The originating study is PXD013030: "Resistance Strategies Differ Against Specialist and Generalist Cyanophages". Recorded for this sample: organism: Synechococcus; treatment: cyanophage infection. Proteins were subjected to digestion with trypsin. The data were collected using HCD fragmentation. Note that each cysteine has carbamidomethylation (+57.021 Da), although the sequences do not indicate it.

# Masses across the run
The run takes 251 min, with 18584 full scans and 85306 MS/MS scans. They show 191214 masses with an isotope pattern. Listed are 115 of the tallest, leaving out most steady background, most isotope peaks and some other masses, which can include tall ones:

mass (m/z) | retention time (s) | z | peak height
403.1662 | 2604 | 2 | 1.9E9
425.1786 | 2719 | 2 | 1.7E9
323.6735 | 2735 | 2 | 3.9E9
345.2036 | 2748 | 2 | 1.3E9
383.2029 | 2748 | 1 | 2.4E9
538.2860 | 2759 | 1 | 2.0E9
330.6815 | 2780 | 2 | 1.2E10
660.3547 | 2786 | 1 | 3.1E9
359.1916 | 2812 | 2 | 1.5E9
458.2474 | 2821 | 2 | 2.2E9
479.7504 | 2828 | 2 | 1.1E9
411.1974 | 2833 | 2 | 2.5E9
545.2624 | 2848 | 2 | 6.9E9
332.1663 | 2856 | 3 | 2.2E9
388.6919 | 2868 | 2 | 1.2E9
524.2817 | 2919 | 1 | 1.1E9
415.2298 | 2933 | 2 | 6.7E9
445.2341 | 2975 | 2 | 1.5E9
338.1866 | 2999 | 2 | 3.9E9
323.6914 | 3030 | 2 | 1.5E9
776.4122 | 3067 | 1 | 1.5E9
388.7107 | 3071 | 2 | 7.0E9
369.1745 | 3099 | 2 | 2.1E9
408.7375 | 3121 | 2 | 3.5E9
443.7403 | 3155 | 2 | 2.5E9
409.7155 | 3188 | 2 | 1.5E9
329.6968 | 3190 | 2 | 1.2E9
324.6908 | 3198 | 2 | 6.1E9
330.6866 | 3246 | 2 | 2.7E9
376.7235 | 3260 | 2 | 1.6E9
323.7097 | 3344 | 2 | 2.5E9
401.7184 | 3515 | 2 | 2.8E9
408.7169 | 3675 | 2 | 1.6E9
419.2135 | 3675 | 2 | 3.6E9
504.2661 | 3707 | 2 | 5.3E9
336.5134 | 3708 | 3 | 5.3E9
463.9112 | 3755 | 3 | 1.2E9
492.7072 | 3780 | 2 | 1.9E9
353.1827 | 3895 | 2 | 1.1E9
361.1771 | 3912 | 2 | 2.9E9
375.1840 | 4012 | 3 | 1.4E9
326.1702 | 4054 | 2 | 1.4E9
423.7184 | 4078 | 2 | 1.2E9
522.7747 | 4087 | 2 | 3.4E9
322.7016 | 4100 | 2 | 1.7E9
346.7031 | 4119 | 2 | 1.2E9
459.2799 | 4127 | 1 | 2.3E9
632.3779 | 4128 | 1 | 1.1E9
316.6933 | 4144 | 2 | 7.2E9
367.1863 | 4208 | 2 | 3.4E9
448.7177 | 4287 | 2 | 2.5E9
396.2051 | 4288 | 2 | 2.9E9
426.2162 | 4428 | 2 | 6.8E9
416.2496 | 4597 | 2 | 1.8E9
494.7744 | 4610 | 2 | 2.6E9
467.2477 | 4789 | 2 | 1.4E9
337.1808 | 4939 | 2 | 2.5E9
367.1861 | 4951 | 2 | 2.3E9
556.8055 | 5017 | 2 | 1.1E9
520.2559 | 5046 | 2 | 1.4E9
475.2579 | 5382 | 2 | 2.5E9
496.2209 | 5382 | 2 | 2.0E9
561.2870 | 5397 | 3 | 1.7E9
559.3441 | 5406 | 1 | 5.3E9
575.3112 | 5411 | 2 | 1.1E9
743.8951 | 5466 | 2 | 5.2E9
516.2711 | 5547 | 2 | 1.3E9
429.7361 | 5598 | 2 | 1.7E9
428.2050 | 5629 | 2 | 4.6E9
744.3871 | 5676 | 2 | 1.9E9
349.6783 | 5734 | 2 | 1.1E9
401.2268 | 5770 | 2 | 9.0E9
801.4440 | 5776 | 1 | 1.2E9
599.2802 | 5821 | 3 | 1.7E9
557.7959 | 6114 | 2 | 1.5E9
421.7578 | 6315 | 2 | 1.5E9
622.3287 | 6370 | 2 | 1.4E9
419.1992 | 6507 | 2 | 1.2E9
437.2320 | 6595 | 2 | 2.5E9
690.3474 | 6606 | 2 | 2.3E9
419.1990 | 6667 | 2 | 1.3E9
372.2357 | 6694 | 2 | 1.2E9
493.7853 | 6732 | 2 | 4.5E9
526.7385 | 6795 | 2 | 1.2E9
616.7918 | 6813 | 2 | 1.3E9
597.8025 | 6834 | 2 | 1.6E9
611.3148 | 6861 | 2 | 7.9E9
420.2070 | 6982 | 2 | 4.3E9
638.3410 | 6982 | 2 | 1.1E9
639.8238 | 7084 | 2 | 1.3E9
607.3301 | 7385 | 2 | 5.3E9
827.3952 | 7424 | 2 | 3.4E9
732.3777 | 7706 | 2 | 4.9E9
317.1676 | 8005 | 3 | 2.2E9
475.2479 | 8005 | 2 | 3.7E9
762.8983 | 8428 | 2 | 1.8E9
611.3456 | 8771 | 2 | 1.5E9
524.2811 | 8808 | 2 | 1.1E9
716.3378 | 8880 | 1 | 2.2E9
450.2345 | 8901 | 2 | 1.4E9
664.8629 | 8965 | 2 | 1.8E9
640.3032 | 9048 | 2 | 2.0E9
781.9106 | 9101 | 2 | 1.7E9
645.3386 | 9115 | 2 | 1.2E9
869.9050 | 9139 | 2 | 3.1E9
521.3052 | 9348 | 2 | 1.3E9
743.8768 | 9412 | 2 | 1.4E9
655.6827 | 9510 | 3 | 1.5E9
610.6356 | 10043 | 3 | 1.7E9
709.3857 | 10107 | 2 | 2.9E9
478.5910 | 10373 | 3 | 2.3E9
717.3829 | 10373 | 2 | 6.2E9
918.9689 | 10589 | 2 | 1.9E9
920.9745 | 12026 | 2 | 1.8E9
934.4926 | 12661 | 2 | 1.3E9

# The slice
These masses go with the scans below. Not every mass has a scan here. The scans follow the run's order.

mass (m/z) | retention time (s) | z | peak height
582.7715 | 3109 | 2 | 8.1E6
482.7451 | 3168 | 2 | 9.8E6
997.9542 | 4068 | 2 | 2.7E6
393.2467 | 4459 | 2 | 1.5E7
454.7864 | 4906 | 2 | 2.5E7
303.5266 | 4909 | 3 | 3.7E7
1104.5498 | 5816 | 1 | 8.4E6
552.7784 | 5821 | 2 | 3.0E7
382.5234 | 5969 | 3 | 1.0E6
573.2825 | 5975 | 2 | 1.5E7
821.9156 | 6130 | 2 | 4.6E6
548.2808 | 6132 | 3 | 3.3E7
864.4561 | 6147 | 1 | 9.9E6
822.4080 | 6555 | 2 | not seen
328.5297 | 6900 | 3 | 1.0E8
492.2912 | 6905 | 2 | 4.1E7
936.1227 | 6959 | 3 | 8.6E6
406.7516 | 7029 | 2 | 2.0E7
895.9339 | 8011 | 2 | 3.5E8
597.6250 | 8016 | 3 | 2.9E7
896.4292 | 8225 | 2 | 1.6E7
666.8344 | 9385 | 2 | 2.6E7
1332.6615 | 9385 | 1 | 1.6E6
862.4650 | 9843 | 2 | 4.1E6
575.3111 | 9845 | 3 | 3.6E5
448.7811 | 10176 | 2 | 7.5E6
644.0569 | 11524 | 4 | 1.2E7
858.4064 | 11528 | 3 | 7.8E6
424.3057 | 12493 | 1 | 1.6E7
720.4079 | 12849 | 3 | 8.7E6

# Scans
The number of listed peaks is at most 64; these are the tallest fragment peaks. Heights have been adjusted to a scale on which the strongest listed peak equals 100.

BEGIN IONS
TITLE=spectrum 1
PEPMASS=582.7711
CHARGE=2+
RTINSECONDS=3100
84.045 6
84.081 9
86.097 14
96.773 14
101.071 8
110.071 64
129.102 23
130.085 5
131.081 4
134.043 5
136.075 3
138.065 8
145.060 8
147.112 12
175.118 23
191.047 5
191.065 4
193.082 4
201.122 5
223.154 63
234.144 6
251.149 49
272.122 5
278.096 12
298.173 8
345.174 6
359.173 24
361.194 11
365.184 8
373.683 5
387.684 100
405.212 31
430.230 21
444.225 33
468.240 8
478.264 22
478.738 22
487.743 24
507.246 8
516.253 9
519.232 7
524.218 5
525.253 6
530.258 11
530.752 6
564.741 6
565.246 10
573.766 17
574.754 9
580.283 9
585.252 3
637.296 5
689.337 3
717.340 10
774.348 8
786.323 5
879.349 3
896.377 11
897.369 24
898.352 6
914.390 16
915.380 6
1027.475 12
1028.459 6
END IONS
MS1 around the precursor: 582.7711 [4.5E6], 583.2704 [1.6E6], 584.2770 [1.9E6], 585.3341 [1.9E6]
Candidates, best first: {"HIQSNHGLSGD": "99%"}
Fragment annotation: {"imm Q-NH3": 84.05, "imm L/I": 86.10, "imm Q": 101.07, "imm H": 110.07, "y1": 134.04, "int SG": 145.06, "y2": 191.07, "int LS": 201.12, "a2": 223.15, "b2": 251.15, "y3": 278.10, "b6++": 359.17, "b3-H2O": 361.19, "b7++": 387.68, "b8++": 444.23, "b9-H2O++": 478.74, "b9++": 487.74, "b10-H2O++": 507.25, "b10++": 516.25, "parent-H2O++": 573.77, "b5": 580.28, "y6": 585.25, "b6": 717.34, "y8": 786.32, "y9-H2O": 896.38, "y9-NH3": 897.37, "y9": 914.39, "y10": 1027.48}

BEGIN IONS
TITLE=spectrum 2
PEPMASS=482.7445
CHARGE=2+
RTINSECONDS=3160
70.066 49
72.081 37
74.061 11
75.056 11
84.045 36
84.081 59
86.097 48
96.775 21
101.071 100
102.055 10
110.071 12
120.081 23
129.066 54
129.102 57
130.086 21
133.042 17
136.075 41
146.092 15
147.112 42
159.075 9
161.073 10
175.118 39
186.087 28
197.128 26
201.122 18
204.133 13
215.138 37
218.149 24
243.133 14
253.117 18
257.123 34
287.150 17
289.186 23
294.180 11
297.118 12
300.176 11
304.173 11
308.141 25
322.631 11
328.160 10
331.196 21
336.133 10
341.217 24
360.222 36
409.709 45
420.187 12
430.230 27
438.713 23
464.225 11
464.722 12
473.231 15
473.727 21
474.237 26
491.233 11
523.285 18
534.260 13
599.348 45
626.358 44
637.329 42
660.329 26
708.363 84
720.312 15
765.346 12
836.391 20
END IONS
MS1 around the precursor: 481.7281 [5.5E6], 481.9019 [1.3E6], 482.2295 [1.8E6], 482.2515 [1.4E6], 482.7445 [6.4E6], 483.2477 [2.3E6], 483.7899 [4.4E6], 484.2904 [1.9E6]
Candidates, best first: {"AGQANYAAAK": "99%"}
Fragment annotation: {"imm Q-NH3": 84.05, "imm K-NH3": 84.08, "a2": 101.07, "b2": 129.07, "y1-H2O": 129.10, "y1-NH3": 130.09, "imm Y": 136.08, "y1": 147.11, "y2-NH3": 201.12, "y2": 218.15, "b3": 257.12, "y3": 289.19, "b4": 328.16, "y4": 360.22, "int ANYA": 420.19, "y9-NH3++": 438.71, "y5": 523.29, "y6": 637.33, "y7": 708.36}

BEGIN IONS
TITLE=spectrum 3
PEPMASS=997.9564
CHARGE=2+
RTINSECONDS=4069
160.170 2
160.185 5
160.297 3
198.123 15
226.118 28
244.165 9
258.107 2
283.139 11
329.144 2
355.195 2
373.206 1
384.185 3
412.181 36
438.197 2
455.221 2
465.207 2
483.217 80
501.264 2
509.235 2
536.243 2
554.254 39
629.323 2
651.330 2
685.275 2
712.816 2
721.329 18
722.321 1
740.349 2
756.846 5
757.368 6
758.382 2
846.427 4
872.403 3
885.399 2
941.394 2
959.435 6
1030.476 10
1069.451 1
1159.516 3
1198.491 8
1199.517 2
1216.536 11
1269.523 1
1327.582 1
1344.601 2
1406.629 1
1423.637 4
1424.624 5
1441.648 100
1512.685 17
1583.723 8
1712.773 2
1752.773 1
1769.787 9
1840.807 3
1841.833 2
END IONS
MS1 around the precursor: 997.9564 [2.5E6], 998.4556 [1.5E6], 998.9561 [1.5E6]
Candidates, best first: unassigned

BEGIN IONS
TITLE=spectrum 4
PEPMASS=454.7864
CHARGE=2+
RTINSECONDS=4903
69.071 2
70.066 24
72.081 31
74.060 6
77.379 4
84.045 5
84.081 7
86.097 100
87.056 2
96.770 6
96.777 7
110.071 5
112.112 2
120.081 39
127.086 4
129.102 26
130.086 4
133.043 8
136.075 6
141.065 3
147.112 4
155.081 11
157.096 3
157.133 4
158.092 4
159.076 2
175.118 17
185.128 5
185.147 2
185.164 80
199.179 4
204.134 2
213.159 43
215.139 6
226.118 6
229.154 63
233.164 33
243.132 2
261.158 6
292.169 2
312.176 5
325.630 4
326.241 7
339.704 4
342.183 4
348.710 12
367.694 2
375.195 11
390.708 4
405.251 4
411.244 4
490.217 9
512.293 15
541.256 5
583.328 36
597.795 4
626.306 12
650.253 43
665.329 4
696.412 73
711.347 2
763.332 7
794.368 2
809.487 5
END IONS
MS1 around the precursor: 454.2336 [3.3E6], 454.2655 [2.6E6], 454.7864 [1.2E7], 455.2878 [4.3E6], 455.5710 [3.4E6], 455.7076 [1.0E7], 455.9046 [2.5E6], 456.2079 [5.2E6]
Candidates, best first: {"VILATVHR": "85%", "VLLATVHR": "10%"}
Mass alone cannot separate the I and L versions.
Fragment annotation, assuming the first: {"imm V": 72.08, "imm T": 74.06, "imm L/I": 86.10, "imm H": 110.07, "int LA-CO": 157.13, "y1-NH3": 158.09, "y1": 175.12, "int LA": 185.13, "a2": 185.16, "b2": 213.16, "y5++": 292.17, "y2": 312.18, "b3": 326.24, "y6-H2O++": 339.70, "y6++": 348.71, "y7++": 405.25, "y3": 411.24, "y4": 512.29, "y5": 583.33, "y6": 696.41, "y7": 809.49}

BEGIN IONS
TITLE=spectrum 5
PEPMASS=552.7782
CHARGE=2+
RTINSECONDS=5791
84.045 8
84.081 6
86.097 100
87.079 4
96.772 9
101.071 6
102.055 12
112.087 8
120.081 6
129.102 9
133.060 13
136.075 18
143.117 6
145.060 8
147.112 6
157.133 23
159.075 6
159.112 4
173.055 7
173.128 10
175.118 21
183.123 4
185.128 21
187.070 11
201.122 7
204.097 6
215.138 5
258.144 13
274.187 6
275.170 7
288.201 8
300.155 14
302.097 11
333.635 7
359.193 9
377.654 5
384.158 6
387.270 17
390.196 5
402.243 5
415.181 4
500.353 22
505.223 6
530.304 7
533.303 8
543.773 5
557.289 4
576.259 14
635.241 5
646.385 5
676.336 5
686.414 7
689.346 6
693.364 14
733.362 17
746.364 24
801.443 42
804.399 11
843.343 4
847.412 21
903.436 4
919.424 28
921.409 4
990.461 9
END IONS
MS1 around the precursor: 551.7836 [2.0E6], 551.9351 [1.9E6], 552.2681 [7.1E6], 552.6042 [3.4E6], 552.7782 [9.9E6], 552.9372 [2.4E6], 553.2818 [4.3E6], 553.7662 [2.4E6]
Candidates, best first: {"LADAGCEIVR at M+1": "99%"}
Fragment annotation: {"imm E-H2O": 84.05, "imm L/I": 86.10, "imm E": 102.06, "imm R-NH3": 112.09, "a2": 157.13, "y1": 175.12, "b2": 185.13, "y2": 274.19, "b3": 300.16, "y3": 387.27, "y5": 676.34, "y6": 733.36, "y7": 804.40, "y8": 919.42, "y9": 990.46}

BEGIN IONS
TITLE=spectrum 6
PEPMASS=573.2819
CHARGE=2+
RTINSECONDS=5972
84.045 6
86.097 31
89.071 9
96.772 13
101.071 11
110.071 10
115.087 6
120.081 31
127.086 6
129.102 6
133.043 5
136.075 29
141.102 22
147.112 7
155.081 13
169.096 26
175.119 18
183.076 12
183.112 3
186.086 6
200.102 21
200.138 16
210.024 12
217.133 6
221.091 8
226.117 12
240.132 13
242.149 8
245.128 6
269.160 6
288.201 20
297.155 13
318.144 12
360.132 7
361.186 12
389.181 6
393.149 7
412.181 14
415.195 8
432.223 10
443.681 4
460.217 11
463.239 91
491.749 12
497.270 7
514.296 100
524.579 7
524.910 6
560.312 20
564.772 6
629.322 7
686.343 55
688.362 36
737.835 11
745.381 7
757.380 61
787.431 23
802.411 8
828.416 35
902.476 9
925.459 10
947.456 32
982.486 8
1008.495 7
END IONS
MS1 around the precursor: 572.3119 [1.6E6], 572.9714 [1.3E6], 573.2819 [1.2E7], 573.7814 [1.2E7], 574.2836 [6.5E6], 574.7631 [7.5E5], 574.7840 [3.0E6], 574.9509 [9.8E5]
Candidates, best first: {"YGPAAGDPELR": "99%"}
Fragment annotation: {"imm E-H2O": 84.05, "imm L/I": 86.10, "int GP-CO": 127.09, "imm Y": 136.08, "int PA-CO": 141.10, "int GP": 155.08, "int PA": 169.10, "y1": 175.12, "int AAG": 200.10, "b2": 221.09, "int GPA": 226.12, "int PAA": 240.13, "y2": 288.20, "int GPAA": 297.16, "b3": 318.14, "a4": 361.19, "b4": 389.18, "int PAAGD": 412.18, "a5": 432.22, "b5": 460.22, "y9++": 463.24, "y10++": 491.75, "y4-NH3": 497.27, "y4": 514.30, "parent-NH3++": 564.77, "y5": 629.32, "y6": 686.34, "y7": 757.38, "y8": 828.42, "y10": 982.49}

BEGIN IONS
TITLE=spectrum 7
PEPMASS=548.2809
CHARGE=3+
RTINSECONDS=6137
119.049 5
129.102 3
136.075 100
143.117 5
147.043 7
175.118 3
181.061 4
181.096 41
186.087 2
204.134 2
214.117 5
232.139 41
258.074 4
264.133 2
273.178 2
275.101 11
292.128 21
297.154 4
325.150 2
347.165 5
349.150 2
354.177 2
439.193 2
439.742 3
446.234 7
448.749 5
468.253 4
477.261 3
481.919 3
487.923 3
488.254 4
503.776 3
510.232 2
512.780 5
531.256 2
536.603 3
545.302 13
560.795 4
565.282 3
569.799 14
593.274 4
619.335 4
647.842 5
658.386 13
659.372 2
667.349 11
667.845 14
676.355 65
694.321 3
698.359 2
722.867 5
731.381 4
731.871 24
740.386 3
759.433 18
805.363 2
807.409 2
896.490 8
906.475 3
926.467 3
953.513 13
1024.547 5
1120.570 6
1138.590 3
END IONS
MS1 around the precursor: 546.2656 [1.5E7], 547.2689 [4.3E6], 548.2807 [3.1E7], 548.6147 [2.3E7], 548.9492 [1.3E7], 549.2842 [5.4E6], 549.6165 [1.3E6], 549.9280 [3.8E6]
Candidates, best first: {"YQGGVNAGHTIVVDGR": "99%"}
Fragment annotation: {"imm Y": 136.08, "y1": 175.12, "int QG": 186.09, "int VN": 214.12, "y2": 232.14, "a2": 264.13, "b2-NH3": 275.10, "b2": 292.13, "y3": 347.17, "b3": 349.15, "y8-H2O++": 439.74, "y4": 446.23, "y8++": 448.75, "y9-H2O++": 468.25, "y9++": 477.26, "y10-H2O++": 503.78, "y10++": 512.78, "y5": 545.30, "y11-H2O++": 560.80, "y11++": 569.80, "y12++": 619.34, "y13++": 647.84, "y6": 658.39, "y14-H2O++": 667.35, "y14-NH3++": 667.85, "y14++": 676.36, "y15-H2O++": 731.38, "y15-NH3++": 731.87, "y15++": 740.39, "y7": 759.43, "y8": 896.49, "y9": 953.51, "y10": 1024.55, "y11": 1138.59}

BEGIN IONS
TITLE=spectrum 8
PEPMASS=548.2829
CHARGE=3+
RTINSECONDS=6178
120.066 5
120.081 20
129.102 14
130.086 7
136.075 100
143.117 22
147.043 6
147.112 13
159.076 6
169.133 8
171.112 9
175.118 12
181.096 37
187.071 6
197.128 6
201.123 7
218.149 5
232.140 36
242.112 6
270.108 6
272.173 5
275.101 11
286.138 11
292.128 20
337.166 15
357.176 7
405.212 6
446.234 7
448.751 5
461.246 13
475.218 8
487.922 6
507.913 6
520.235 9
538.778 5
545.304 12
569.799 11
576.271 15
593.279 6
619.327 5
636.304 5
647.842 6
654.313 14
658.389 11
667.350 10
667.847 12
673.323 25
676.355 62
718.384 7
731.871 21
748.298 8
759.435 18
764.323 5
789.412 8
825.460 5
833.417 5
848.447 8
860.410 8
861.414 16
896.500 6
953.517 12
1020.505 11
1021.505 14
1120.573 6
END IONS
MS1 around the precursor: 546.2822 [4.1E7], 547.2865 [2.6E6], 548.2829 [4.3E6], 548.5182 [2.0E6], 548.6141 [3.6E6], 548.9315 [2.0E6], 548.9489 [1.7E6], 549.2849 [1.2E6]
The same precursor as scan 7. The peaks in common include scan 7's y7, y8, y8++, y9, y11++, y12++, y13++ and y14++.
Candidates, best first: {"YQGGVNAGHTIVVDGR": "99%"}
Fragment annotation: {"imm Y": 136.08, "y1": 175.12, "y2": 232.14, "b2-NH3": 275.10, "b2": 292.13, "y4": 446.23, "y8++": 448.75, "y5": 545.30, "y11++": 569.80, "y12++": 619.33, "y13++": 647.84, "y6": 658.39, "y14-H2O++": 667.35, "y14-NH3++": 667.85, "y14++": 676.36, "y15-NH3++": 731.87, "y7": 759.44, "y8": 896.50, "y9": 953.52, "y11-H2O": 1120.57}

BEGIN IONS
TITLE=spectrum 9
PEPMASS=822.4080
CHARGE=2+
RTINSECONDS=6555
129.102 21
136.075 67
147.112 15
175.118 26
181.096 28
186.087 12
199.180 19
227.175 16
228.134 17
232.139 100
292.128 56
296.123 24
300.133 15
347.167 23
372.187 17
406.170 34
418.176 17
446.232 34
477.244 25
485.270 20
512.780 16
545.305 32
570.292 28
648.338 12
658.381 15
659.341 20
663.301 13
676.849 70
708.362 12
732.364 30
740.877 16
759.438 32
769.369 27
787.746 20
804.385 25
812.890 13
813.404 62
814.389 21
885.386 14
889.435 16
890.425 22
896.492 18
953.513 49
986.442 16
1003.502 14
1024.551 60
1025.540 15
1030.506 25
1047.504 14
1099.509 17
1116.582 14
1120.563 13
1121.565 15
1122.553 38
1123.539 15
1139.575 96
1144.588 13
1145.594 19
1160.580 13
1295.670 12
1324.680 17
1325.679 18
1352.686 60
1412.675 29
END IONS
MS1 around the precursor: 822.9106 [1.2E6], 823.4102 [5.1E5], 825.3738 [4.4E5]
Compared with scan 8, the neutral mass is about 0.97 Da heavier. Shared peaks include that scan's y1, y2, y4, y5, y6, y7, y8 and y9. Moved by the same mass, divided by the ion's charge: that scan's y11++ to 570.29, y13++ to 648.34, y14++ to 676.85.
Candidates, best first: {"YQGGVN[Deamidated]AGHTIVVDGR": "99%"}
Fragment annotation: {"imm Y": 136.08, "y1": 175.12, "int QG": 186.09, "y2": 232.14, "b2": 292.13, "y3": 347.17, "b4": 406.17, "y4": 446.23, "y10++": 512.78, "y5": 545.31, "y11++": 570.29, "y13++": 648.34, "y6": 658.38, "y14++": 676.85, "y15-NH3++": 732.36, "y15++": 740.88, "y7": 759.44, "parent-H2O++": 813.40, "b9": 885.39, "y8": 896.49, "y9": 953.51, "b10": 986.44, "y10": 1024.55, "b11": 1099.51, "y11-H2O": 1121.57, "y11-NH3": 1122.55, "y11": 1139.58, "y13": 1295.67, "y14": 1352.69, "b14": 1412.68}

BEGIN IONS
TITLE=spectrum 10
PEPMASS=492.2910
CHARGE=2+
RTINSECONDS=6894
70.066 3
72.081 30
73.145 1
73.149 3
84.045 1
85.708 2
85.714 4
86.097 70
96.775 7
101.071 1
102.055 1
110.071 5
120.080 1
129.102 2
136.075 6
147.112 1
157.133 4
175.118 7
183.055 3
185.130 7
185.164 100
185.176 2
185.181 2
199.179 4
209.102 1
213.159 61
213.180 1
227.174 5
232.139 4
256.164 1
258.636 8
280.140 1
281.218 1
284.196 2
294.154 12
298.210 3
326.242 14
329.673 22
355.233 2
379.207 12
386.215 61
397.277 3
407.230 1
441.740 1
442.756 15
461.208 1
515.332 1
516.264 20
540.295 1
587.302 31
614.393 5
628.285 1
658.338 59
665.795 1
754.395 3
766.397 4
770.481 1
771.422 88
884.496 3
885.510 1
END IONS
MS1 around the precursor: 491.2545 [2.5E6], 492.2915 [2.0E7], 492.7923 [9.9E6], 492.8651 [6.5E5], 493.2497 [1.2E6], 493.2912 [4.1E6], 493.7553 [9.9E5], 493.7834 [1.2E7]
Candidates, best first: {"VILAAHFGR": "99%"}
Fragment annotation: {"imm V": 72.08, "imm L/I": 86.10, "imm H": 110.07, "imm F": 120.08, "int LA-CO": 157.13, "y1": 175.12, "int LA": 185.13, "a2": 185.16, "int IL-CO": 199.18, "int AH": 209.10, "b2": 213.16, "int IL": 227.17, "y2": 232.14, "int LAA": 256.16, "y4++": 258.64, "int AAH": 280.14, "y5++": 294.15, "int ILA": 298.21, "b3": 326.24, "y6++": 329.67, "y3": 379.21, "y7++": 386.22, "b4": 397.28, "y8++": 442.76, "y4": 516.26, "y5": 587.30, "y6": 658.34, "y7-NH3": 754.40, "y7": 771.42}

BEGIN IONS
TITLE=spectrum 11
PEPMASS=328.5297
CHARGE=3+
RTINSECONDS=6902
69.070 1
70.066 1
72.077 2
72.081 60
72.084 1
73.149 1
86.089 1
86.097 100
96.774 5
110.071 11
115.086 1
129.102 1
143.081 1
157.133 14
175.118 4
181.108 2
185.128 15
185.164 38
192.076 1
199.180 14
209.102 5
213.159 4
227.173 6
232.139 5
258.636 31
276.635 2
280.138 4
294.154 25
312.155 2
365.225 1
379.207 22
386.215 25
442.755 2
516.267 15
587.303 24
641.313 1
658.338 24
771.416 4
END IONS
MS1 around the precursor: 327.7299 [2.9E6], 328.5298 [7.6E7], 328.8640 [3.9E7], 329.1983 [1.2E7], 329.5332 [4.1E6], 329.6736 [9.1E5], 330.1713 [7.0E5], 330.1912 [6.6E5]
The same neutral mass as scan 10, at another charge and at about the same time. Shared peaks include that scan's y4, y4++, y5, y5++, y6, y7, y7++ and y8++.
Candidates, best first: {"VILAAHFGR": "99%"}
Fragment annotation: {"imm V": 72.08, "imm L/I": 86.10, "imm H": 110.07, "int AA-CO": 115.09, "int AA": 143.08, "int LA-CO": 157.13, "y1": 175.12, "int AH-CO": 181.11, "int LA": 185.13, "a2": 185.16, "int IL-CO": 199.18, "int AH": 209.10, "b2": 213.16, "int IL": 227.17, "y2": 232.14, "y4++": 258.64, "int AAH": 280.14, "y5++": 294.15, "y3": 379.21, "y7++": 386.22, "y8++": 442.76, "y4": 516.27, "y5": 587.30, "y6-NH3": 641.31, "y6": 658.34, "y7": 771.42}

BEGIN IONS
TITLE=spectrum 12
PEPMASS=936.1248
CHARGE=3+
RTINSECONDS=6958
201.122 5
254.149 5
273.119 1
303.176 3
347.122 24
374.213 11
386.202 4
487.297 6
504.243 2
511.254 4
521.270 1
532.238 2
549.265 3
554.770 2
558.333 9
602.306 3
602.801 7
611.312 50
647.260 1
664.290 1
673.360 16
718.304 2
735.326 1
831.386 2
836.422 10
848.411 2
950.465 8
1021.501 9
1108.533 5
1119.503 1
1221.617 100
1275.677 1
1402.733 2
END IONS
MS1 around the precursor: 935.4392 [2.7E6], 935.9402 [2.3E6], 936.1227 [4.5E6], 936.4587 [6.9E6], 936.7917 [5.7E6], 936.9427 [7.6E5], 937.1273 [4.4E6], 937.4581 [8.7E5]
Candidates, best first: no peptide assigned

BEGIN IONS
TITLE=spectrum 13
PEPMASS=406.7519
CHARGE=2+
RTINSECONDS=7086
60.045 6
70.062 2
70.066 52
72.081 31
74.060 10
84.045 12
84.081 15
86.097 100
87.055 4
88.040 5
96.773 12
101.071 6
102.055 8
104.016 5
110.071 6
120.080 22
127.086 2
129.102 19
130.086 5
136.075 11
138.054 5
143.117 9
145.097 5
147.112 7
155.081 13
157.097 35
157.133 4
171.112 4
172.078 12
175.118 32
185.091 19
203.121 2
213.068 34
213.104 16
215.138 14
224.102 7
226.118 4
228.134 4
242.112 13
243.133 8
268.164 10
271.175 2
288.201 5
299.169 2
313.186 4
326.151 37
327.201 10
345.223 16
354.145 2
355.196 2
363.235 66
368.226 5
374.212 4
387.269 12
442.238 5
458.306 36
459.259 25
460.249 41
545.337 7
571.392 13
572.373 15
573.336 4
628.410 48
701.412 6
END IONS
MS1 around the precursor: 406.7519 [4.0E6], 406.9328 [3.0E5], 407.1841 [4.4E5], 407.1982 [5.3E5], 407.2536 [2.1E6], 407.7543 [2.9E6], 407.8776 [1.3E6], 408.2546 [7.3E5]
Candidates, best first: {"SPGLAVLR": "98%"}
Fragment annotation: {"a1": 60.05, "imm P": 70.07, "imm V": 72.08, "imm L/I": 86.10, "int PG-CO": 127.09, "int GL-CO": 143.12, "int PG": 155.08, "a2": 157.10, "int GL": 171.11, "y1": 175.12, "b2": 185.09, "b3-H2O": 224.10, "b3": 242.11, "int PGL": 268.16, "y2-NH3": 271.18, "y2": 288.20, "a4": 327.20, "b4": 355.20, "y7++": 363.24, "y3": 387.27, "y4": 458.31, "y5": 571.39, "y6": 628.41}

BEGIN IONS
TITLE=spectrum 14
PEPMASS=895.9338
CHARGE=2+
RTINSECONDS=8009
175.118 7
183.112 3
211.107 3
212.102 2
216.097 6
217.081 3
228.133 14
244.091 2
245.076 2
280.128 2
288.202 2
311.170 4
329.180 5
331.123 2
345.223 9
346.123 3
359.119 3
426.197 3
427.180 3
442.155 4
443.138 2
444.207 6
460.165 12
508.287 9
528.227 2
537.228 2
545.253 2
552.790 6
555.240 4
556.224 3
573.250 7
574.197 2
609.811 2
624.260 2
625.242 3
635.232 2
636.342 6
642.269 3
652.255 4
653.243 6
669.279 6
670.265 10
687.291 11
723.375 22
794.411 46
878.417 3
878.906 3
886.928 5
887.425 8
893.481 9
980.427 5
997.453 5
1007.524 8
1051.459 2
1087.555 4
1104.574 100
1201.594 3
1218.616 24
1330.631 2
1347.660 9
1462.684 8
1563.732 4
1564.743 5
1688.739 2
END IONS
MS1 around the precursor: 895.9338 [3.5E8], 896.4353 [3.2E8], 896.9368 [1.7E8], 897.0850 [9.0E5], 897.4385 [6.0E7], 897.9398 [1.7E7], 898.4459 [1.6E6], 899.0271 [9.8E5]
Candidates, best first: {"LNTDENPNVASQYGIR": "99%"}
Fragment annotation: {"y1": 175.12, "b2-NH3": 211.11, "int NP": 212.10, "int NT": 216.10, "int TD": 217.08, "b2": 228.13, "int EN": 244.09, "int DE": 245.08, "y2": 288.20, "b3-H2O": 311.17, "b3": 329.18, "int NTD": 331.12, "y3": 345.22, "int TDE": 346.12, "int DEN": 359.12, "b4-H2O": 426.20, "b4-NH3": 427.18, "b4": 444.21, "int NTDE": 460.17, "y4": 508.29, "a5": 545.25, "y10++": 552.79, "b5-H2O": 555.24, "b5-NH3": 556.22, "b5": 573.25, "y11++": 609.81, "y5": 636.34, "b6-H2O": 669.28, "b6-NH3": 670.27, "b6": 687.29, "y6": 723.38, "y7": 794.41, "parent-H2O++": 886.93, "parent-NH3++": 887.43, "y8": 893.48, "b9-NH3": 980.43, "b9": 997.45, "y9": 1007.52, "b10-NH3": 1051.46, "y10-NH3": 1087.56, "y10": 1104.57, "y11-NH3": 1201.59, "y11": 1218.62, "y12-NH3": 1330.63, "y12": 1347.66, "y13": 1462.68, "y14": 1563.73, "y14 isotope": 1564.74}

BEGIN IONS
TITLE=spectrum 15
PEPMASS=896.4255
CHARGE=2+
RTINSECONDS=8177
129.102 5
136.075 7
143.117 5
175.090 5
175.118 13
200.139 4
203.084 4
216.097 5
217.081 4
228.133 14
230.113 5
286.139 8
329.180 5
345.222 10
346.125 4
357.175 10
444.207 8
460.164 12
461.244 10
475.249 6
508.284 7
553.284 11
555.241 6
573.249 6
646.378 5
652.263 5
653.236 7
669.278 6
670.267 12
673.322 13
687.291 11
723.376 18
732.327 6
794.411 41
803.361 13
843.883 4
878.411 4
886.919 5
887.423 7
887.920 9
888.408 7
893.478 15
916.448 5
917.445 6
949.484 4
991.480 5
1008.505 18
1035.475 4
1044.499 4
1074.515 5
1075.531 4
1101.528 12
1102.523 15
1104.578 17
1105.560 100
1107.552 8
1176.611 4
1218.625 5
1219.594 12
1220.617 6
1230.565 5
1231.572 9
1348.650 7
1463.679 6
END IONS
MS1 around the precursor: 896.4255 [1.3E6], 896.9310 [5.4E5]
Compared with scan 14, the neutral mass is about 0.98 Da heavier. Shared peaks include scan 14's b5, b6, y1, y3, y4, y6, y7 and y8. Shifted by that mass, divided by the ion's charge: scan 14's y9 to 1008.51, y10 to 1105.56, y10++ to 553.28, y11 to 1219.59, y12 to 1348.65.
Candidates, best first: {"LNTDENPN[Deamidated]VASQYGIR": "99%"}
Fragment annotation: {"imm Y": 136.08, "y1": 175.12, "a2": 200.14, "int NT": 216.10, "int TD": 217.08, "b2": 228.13, "int N[Deamidated]VA": 286.14, "b3": 329.18, "y3": 345.22, "int TDE": 346.13, "b4": 444.21, "int NTDE": 460.16, "y4": 508.28, "y10++": 553.28, "b5-H2O": 555.24, "b5": 573.25, "b6-H2O": 669.28, "b6-NH3": 670.27, "b6": 687.29, "y6": 723.38, "y7": 794.41, "parent-H2O++": 887.42, "parent-NH3++": 887.92, "y8": 893.48, "y9-NH3": 991.48, "y9": 1008.51, "y10": 1105.56, "y11": 1219.59, "y12": 1348.65, "y13": 1463.68}

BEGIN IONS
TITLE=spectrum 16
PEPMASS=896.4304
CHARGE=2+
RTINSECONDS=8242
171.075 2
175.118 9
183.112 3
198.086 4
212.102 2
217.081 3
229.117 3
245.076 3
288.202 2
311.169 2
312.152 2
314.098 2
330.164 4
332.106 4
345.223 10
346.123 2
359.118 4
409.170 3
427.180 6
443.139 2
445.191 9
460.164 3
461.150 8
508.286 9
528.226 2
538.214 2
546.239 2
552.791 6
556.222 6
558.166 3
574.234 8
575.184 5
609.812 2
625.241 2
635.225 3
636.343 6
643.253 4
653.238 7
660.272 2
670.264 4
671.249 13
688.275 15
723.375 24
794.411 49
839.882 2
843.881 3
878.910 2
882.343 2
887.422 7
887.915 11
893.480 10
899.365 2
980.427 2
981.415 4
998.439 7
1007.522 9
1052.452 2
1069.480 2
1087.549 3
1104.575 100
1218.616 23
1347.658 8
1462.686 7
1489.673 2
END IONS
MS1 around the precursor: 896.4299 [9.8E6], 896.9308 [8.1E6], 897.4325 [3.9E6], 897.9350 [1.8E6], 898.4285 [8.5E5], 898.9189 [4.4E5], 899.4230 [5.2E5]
The same precursor as scan 15. A modification may sit on another residue here, which would move the fragments between the two sites. Shared peaks include scan 15's y1, y3, y4, y6, y7 and y8.
Candidates, best first: {"LN[Deamidated]TDENPNVASQYGIR": "99%"}
Fragment annotation: {"y1": 175.12, "int NP": 212.10, "int N[Deamidated]T": 217.08, "b2": 229.12, "int DE": 245.08, "y2": 288.20, "int PNV": 311.17, "b3-H2O": 312.15, "int N[Deamidated]TD-H2O": 314.10, "b3": 330.16, "int N[Deamidated]TD": 332.11, "y3": 345.22, "int TDE": 346.12, "int DEN": 359.12, "b4-H2O": 427.18, "b4": 445.19, "int TDEN": 460.16, "int N[Deamidated]TDE": 461.15, "y4": 508.29, "a5": 546.24, "y10++": 552.79, "b5-H2O": 556.22, "b5": 574.23, "y11++": 609.81, "y5": 636.34, "b6-H2O": 670.26, "b6-NH3": 671.25, "b6": 688.28, "y6": 723.38, "y7": 794.41, "y15++": 839.88, "b8-NH3": 882.34, "parent-H2O++": 887.42, "parent-NH3++": 887.92, "y8": 893.48, "b8": 899.37, "b9-H2O": 980.43, "b9-NH3": 981.42, "b9": 998.44, "y9": 1007.52, "b10-NH3": 1052.45, "b10": 1069.48, "y10-NH3": 1087.55, "y10": 1104.58, "y11": 1218.62, "y12": 1347.66, "y13": 1462.69}

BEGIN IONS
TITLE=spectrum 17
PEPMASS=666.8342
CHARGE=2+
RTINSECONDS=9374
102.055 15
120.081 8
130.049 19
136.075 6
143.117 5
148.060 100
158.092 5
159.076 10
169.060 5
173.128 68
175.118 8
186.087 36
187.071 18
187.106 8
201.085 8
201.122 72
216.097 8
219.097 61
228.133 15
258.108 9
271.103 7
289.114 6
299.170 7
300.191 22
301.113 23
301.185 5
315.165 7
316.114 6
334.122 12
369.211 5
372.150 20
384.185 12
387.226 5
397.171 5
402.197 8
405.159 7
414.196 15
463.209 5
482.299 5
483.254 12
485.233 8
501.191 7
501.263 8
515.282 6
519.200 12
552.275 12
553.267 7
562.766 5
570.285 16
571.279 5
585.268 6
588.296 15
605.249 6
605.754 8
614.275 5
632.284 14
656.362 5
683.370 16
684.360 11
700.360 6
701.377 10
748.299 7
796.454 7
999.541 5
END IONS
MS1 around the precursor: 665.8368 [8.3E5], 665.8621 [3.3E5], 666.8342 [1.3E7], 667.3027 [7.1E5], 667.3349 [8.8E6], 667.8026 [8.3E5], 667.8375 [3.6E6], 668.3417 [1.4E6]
Candidates, best first: {"SIVSNSIINADAE": "99%"}
Fragment annotation: {"imm E": 102.06, "y1-H2O": 130.05, "y1": 148.06, "int NA-CO": 158.09, "int AD-CO": 159.08, "a2": 173.13, "int NA": 186.09, "int AD": 187.07, "int VS": 187.11, "y2-H2O": 201.09, "b2": 201.12, "y2": 219.10, "int IN": 228.13, "int ADA": 258.11, "int SNS-H2O": 271.10, "int SNS": 289.11, "int INA": 299.17, "b3": 300.19, "int NAD": 301.11, "int NSI": 315.17, "y3-H2O": 316.11, "y3": 334.12, "b4-H2O": 369.21, "int NADA": 372.15, "b4": 387.23, "int SNSI": 402.20, "y4": 405.16, "int INAD": 414.20, "b5-H2O": 483.25, "y5-H2O": 501.19, "b5": 501.26, "y5": 519.20, "b6-H2O": 570.29, "b6": 588.30, "y6-H2O": 614.28, "y6": 632.28, "b7-H2O": 683.37, "b7": 701.38, "b8-H2O": 796.45, "b10": 999.54}

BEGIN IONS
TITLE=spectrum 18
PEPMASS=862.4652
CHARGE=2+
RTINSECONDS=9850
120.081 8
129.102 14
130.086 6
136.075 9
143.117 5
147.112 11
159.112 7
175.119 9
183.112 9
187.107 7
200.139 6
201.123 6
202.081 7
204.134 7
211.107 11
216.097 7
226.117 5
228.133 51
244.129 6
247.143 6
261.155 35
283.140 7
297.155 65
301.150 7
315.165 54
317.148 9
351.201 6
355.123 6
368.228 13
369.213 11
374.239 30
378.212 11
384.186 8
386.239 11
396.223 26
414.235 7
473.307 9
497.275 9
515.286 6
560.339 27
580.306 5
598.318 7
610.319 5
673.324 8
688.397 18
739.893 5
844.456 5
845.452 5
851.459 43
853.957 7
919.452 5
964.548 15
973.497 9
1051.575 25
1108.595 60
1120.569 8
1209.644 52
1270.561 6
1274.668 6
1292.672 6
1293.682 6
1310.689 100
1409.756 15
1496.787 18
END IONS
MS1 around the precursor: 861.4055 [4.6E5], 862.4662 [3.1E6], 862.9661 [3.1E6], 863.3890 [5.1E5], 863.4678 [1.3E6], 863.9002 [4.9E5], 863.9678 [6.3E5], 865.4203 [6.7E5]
Candidates, best first: {"LNSVTTGSIYQSVINK": "99%"}
Fragment annotation: {"y1-H2O": 129.10, "y1-NH3": 130.09, "imm Y": 136.08, "y1": 147.11, "int SV-CO": 159.11, "int VT-H2O": 183.11, "int SV": 187.11, "a2": 200.14, "int VT": 201.12, "int NS": 202.08, "b2-NH3": 211.11, "int QS": 216.10, "b2": 228.13, "y2-NH3": 244.13, "y2": 261.16, "int NSV-H2O": 283.14, "b3-H2O": 297.16, "int NSV": 301.15, "b3": 315.17, "y3": 374.24, "a4": 386.24, "b4-H2O": 396.22, "b4": 414.24, "y4": 473.31, "b5-H2O": 497.28, "b5": 515.29, "y5": 560.34, "b6-H2O": 598.32, "y6": 688.40, "y14-H2O++": 739.89, "y7": 851.46, "parent-NH3++": 853.96, "y8": 964.55, "y9": 1051.58, "y10": 1108.60, "y11": 1209.64, "y12-H2O": 1292.67, "y12-H2O isotope": 1293.68, "y12": 1310.69, "y13": 1409.76, "y14": 1496.79}

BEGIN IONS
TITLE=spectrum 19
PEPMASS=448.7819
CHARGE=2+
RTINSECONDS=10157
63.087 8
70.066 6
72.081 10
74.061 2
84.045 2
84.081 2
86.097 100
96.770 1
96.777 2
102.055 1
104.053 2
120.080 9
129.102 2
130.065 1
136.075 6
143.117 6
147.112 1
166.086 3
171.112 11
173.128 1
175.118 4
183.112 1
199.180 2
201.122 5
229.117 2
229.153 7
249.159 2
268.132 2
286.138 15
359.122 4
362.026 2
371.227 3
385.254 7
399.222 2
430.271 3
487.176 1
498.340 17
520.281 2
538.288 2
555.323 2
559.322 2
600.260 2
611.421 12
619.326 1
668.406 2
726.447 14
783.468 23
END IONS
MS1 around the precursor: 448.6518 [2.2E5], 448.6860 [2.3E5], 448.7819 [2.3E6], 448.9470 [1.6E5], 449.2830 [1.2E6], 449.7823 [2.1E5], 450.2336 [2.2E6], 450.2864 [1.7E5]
Candidates, best first: {"LGDLLRPL": "99%"}
Fragment annotation: {"imm P": 70.07, "imm L/I": 86.10, "a2": 143.12, "b2": 171.11, "int DL-CO": 201.12, "int DL": 229.12, "y2": 229.15, "b3": 286.14, "a4": 371.23, "y3": 385.25, "b4": 399.22, "y4": 498.34, "y5": 611.42, "b6": 668.41, "y6": 726.45, "y7": 783.47}

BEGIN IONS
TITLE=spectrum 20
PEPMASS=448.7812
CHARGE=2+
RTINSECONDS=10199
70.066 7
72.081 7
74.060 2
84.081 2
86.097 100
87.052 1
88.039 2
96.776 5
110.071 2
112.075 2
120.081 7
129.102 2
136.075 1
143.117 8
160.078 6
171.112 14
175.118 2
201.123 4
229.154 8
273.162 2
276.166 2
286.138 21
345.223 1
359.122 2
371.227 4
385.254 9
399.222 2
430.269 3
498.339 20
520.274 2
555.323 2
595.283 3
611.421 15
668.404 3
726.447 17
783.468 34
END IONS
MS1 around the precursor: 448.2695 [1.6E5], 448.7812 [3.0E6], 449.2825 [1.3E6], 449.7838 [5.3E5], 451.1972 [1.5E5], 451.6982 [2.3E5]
Same precursor as scan 19. Recurring here: that scan's b4, b6, y2, y3, y4, y5, y6 and y7.
Candidates, best first: {"LGDLLRPL": "99%"}
Fragment annotation: {"imm P": 70.07, "imm L/I": 86.10, "imm D": 88.04, "a2": 143.12, "b2": 171.11, "y2": 229.15, "b3": 286.14, "a4": 371.23, "y3": 385.25, "b4": 399.22, "y4": 498.34, "y5": 611.42, "b6": 668.40, "y6": 726.45, "y7": 783.47}

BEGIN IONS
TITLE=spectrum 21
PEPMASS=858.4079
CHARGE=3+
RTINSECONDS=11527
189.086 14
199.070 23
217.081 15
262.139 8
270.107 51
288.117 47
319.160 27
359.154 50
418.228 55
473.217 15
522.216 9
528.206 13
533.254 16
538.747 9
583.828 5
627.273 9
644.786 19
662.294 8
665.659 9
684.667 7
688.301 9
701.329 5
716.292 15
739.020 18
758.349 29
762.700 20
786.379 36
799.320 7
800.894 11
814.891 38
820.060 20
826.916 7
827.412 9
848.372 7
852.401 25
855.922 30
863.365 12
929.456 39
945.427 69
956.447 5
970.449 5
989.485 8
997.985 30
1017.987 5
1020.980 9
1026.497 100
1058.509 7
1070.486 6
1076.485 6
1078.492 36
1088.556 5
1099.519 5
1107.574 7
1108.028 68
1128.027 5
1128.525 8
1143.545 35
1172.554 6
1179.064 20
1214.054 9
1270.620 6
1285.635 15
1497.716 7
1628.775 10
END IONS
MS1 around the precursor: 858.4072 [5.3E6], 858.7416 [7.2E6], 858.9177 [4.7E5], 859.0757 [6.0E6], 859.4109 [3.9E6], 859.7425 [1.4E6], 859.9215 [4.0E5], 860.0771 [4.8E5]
Candidates, best first: {"DTAAYGHFGRPDLNLPWEDVGDK": "99%"}
Fragment annotation: {"a2": 189.09, "b2-H2O": 199.07, "b2": 217.08, "y2": 262.14, "b3-H2O": 270.11, "b3": 288.12, "y3": 319.16, "b4": 359.15, "y4": 418.23, "y8++": 473.22, "b5": 522.22, "int PWED": 528.21, "y5": 533.25, "b10++": 538.75, "int PWEDV": 627.27, "b12++": 644.79, "y6": 662.29, "a7": 688.30, "b13++": 701.33, "b7": 716.29, "b14++": 758.35, "y20+++": 762.70, "y21+++": 786.38, "b15++": 814.89, "y22+++": 820.06, "y14++": 827.41, "y7": 848.37, "parent-H2O+++": 852.40, "y15++": 855.92, "b8": 863.37, "y16++": 929.46, "y8": 945.43, "b17++": 956.45, "y17++": 997.99, "y18-NH3++": 1017.99, "b18++": 1020.98, "y18++": 1026.50, "y9": 1058.51, "b10": 1076.49, "b19++": 1078.49, "y19-NH3++": 1099.52, "y19++": 1108.03, "b20++": 1128.03, "b20++ isotope": 1128.53, "y20++": 1143.55, "y10": 1172.55, "y21++": 1179.06, "b22++": 1214.05, "y11": 1285.64, "y13": 1497.72, "b15": 1628.78}

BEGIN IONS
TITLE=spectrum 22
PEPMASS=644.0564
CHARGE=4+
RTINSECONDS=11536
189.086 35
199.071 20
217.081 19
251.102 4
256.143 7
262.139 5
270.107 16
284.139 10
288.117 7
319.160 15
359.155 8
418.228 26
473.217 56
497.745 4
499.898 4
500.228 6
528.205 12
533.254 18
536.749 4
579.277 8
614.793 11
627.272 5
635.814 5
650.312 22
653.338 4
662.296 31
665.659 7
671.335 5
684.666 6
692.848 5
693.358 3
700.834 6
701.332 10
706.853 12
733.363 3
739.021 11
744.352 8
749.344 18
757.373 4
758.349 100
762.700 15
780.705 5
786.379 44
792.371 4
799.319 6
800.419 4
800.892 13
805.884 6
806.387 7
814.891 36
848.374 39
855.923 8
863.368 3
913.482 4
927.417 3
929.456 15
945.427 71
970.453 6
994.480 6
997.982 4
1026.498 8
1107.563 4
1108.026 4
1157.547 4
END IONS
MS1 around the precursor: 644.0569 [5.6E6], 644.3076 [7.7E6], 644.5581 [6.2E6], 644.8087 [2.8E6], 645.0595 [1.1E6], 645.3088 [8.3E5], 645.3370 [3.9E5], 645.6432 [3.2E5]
Same neutral mass as scan 21, at another charge and at about the same time. Shared peaks include that scan's y8++, y15++, y16++, y17++, y18++, y19++, y20+++ and y21+++.
Candidates, best first: {"DTAAYGHFGRPDLNLPWEDVGDK": "99%"}
Fragment annotation: {"a2": 189.09, "b2-H2O": 199.07, "b2": 217.08, "int PW-CO": 256.14, "y2": 262.14, "b3-H2O": 270.11, "int PW": 284.14, "b3": 288.12, "y3": 319.16, "b4": 359.16, "y4": 418.23, "y8++": 473.22, "int PWED": 528.21, "y5": 533.25, "int PWEDV": 627.27, "y6": 662.30, "y17+++": 665.66, "y18+++": 684.67, "y12++": 700.83, "b13++": 701.33, "y19+++": 739.02, "b14-H2O++": 749.34, "b14++": 758.35, "y20+++": 762.70, "y21+++": 786.38, "b15-H2O++": 805.88, "b15-H2O++ isotope": 806.39, "b15++": 814.89, "y7": 848.37, "y15++": 855.92, "b8": 863.37, "y8-H2O": 927.42, "y16++": 929.46, "y8": 945.43, "y17++": 997.98, "y18++": 1026.50, "y19++": 1108.03}

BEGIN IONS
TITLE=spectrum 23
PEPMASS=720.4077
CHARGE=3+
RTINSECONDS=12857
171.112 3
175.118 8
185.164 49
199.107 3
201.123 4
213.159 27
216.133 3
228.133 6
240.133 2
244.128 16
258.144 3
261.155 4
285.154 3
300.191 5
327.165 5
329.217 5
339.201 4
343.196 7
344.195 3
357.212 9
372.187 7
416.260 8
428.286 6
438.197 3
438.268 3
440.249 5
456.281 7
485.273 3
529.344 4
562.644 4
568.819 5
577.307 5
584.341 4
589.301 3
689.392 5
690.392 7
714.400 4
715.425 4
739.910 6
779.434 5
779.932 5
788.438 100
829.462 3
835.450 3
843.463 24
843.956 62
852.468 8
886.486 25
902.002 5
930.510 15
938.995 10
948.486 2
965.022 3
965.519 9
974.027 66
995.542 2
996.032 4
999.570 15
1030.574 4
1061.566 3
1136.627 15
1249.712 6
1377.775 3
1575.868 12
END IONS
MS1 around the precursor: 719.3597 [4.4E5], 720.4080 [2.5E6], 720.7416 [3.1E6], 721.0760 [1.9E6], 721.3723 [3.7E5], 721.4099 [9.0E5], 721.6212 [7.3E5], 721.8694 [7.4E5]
Candidates, best first: {"VLSGVQPTGALHLGNWLGAIR": "99%"}
Fragment annotation: {"int LG": 171.11, "y1": 175.12, "a2": 185.16, "int PT": 199.11, "int LS": 201.12, "b2": 213.16, "int VQ": 228.13, "int LSG-H2O": 240.13, "int SGV": 244.13, "int LSG": 258.14, "int GVQ": 285.15, "b3": 300.19, "int QPT": 327.17, "a4": 329.22, "b4-H2O": 339.20, "int TGAL": 343.20, "b4": 357.21, "int SGVQ": 372.19, "y4": 416.26, "a5": 428.29, "b5-H2O": 438.27, "int PTGAL": 440.25, "b5": 456.28, "y5": 529.34, "y10++": 568.82, "int PTGALH": 577.31, "b6": 584.34, "y13++": 689.39, "parent-H2O+++": 714.40, "y6": 715.43, "y14++": 739.91, "y15-H2O++": 779.43, "y15-NH3++": 779.93, "y15++": 788.44, "y7": 829.46, "y16-H2O++": 843.46, "y16-NH3++": 843.96, "y16++": 852.47, "y8": 886.49, "y17++": 902.00, "y18++": 930.51, "y19-H2O++": 965.02, "y19-NH3++": 965.52, "y19++": 974.03, "y9": 999.57, "y20++": 1030.57, "y10": 1136.63, "y11": 1249.71, "y13": 1377.78, "y15": 1575.87}

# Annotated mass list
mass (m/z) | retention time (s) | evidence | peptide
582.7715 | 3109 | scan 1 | HIQSNHGLSGD
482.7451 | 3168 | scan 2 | AGQANYAAAK
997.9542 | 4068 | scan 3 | unassigned
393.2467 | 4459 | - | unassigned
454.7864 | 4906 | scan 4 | VILATVHR
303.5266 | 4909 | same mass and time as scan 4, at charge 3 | VILATVHR
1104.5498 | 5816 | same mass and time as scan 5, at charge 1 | LADAGCEIVR at M+1
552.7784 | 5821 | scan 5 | LADAGCEIVR at M+1
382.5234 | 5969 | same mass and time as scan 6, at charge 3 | YGPAAGDPELR
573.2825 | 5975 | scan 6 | YGPAAGDPELR
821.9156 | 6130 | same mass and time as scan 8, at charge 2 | YQGGVNAGHTIVVDGR
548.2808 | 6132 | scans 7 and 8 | YQGGVNAGHTIVVDGR
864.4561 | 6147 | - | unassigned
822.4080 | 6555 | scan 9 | YQGGVN[Deamidated]AGHTIVVDGR
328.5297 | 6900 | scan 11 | VILAAHFGR
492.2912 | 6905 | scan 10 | VILAAHFGR
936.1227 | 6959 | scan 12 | unassigned
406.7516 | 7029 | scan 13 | SPGLAVLR
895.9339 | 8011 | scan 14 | LNTDENPNVASQYGIR
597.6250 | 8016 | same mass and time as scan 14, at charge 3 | LNTDENPNVASQYGIR
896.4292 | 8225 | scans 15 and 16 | LNTDENPN[Deamidated]VASQYGIR
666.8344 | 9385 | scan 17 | SIVSNSIINADAE
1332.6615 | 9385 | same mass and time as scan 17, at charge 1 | SIVSNSIINADAE
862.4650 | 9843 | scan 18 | LNSVTTGSIYQSVINK
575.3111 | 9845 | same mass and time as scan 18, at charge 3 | LNSVTTGSIYQSVINK
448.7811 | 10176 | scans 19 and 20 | LGDLLRPL
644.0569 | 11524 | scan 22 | DTAAYGHFGRPDLNLPWEDVGDK
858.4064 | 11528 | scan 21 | DTAAYGHFGRPDLNLPWEDVGDK
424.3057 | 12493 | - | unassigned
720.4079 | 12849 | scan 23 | VLSGVQPTGALHLGNWLGAIR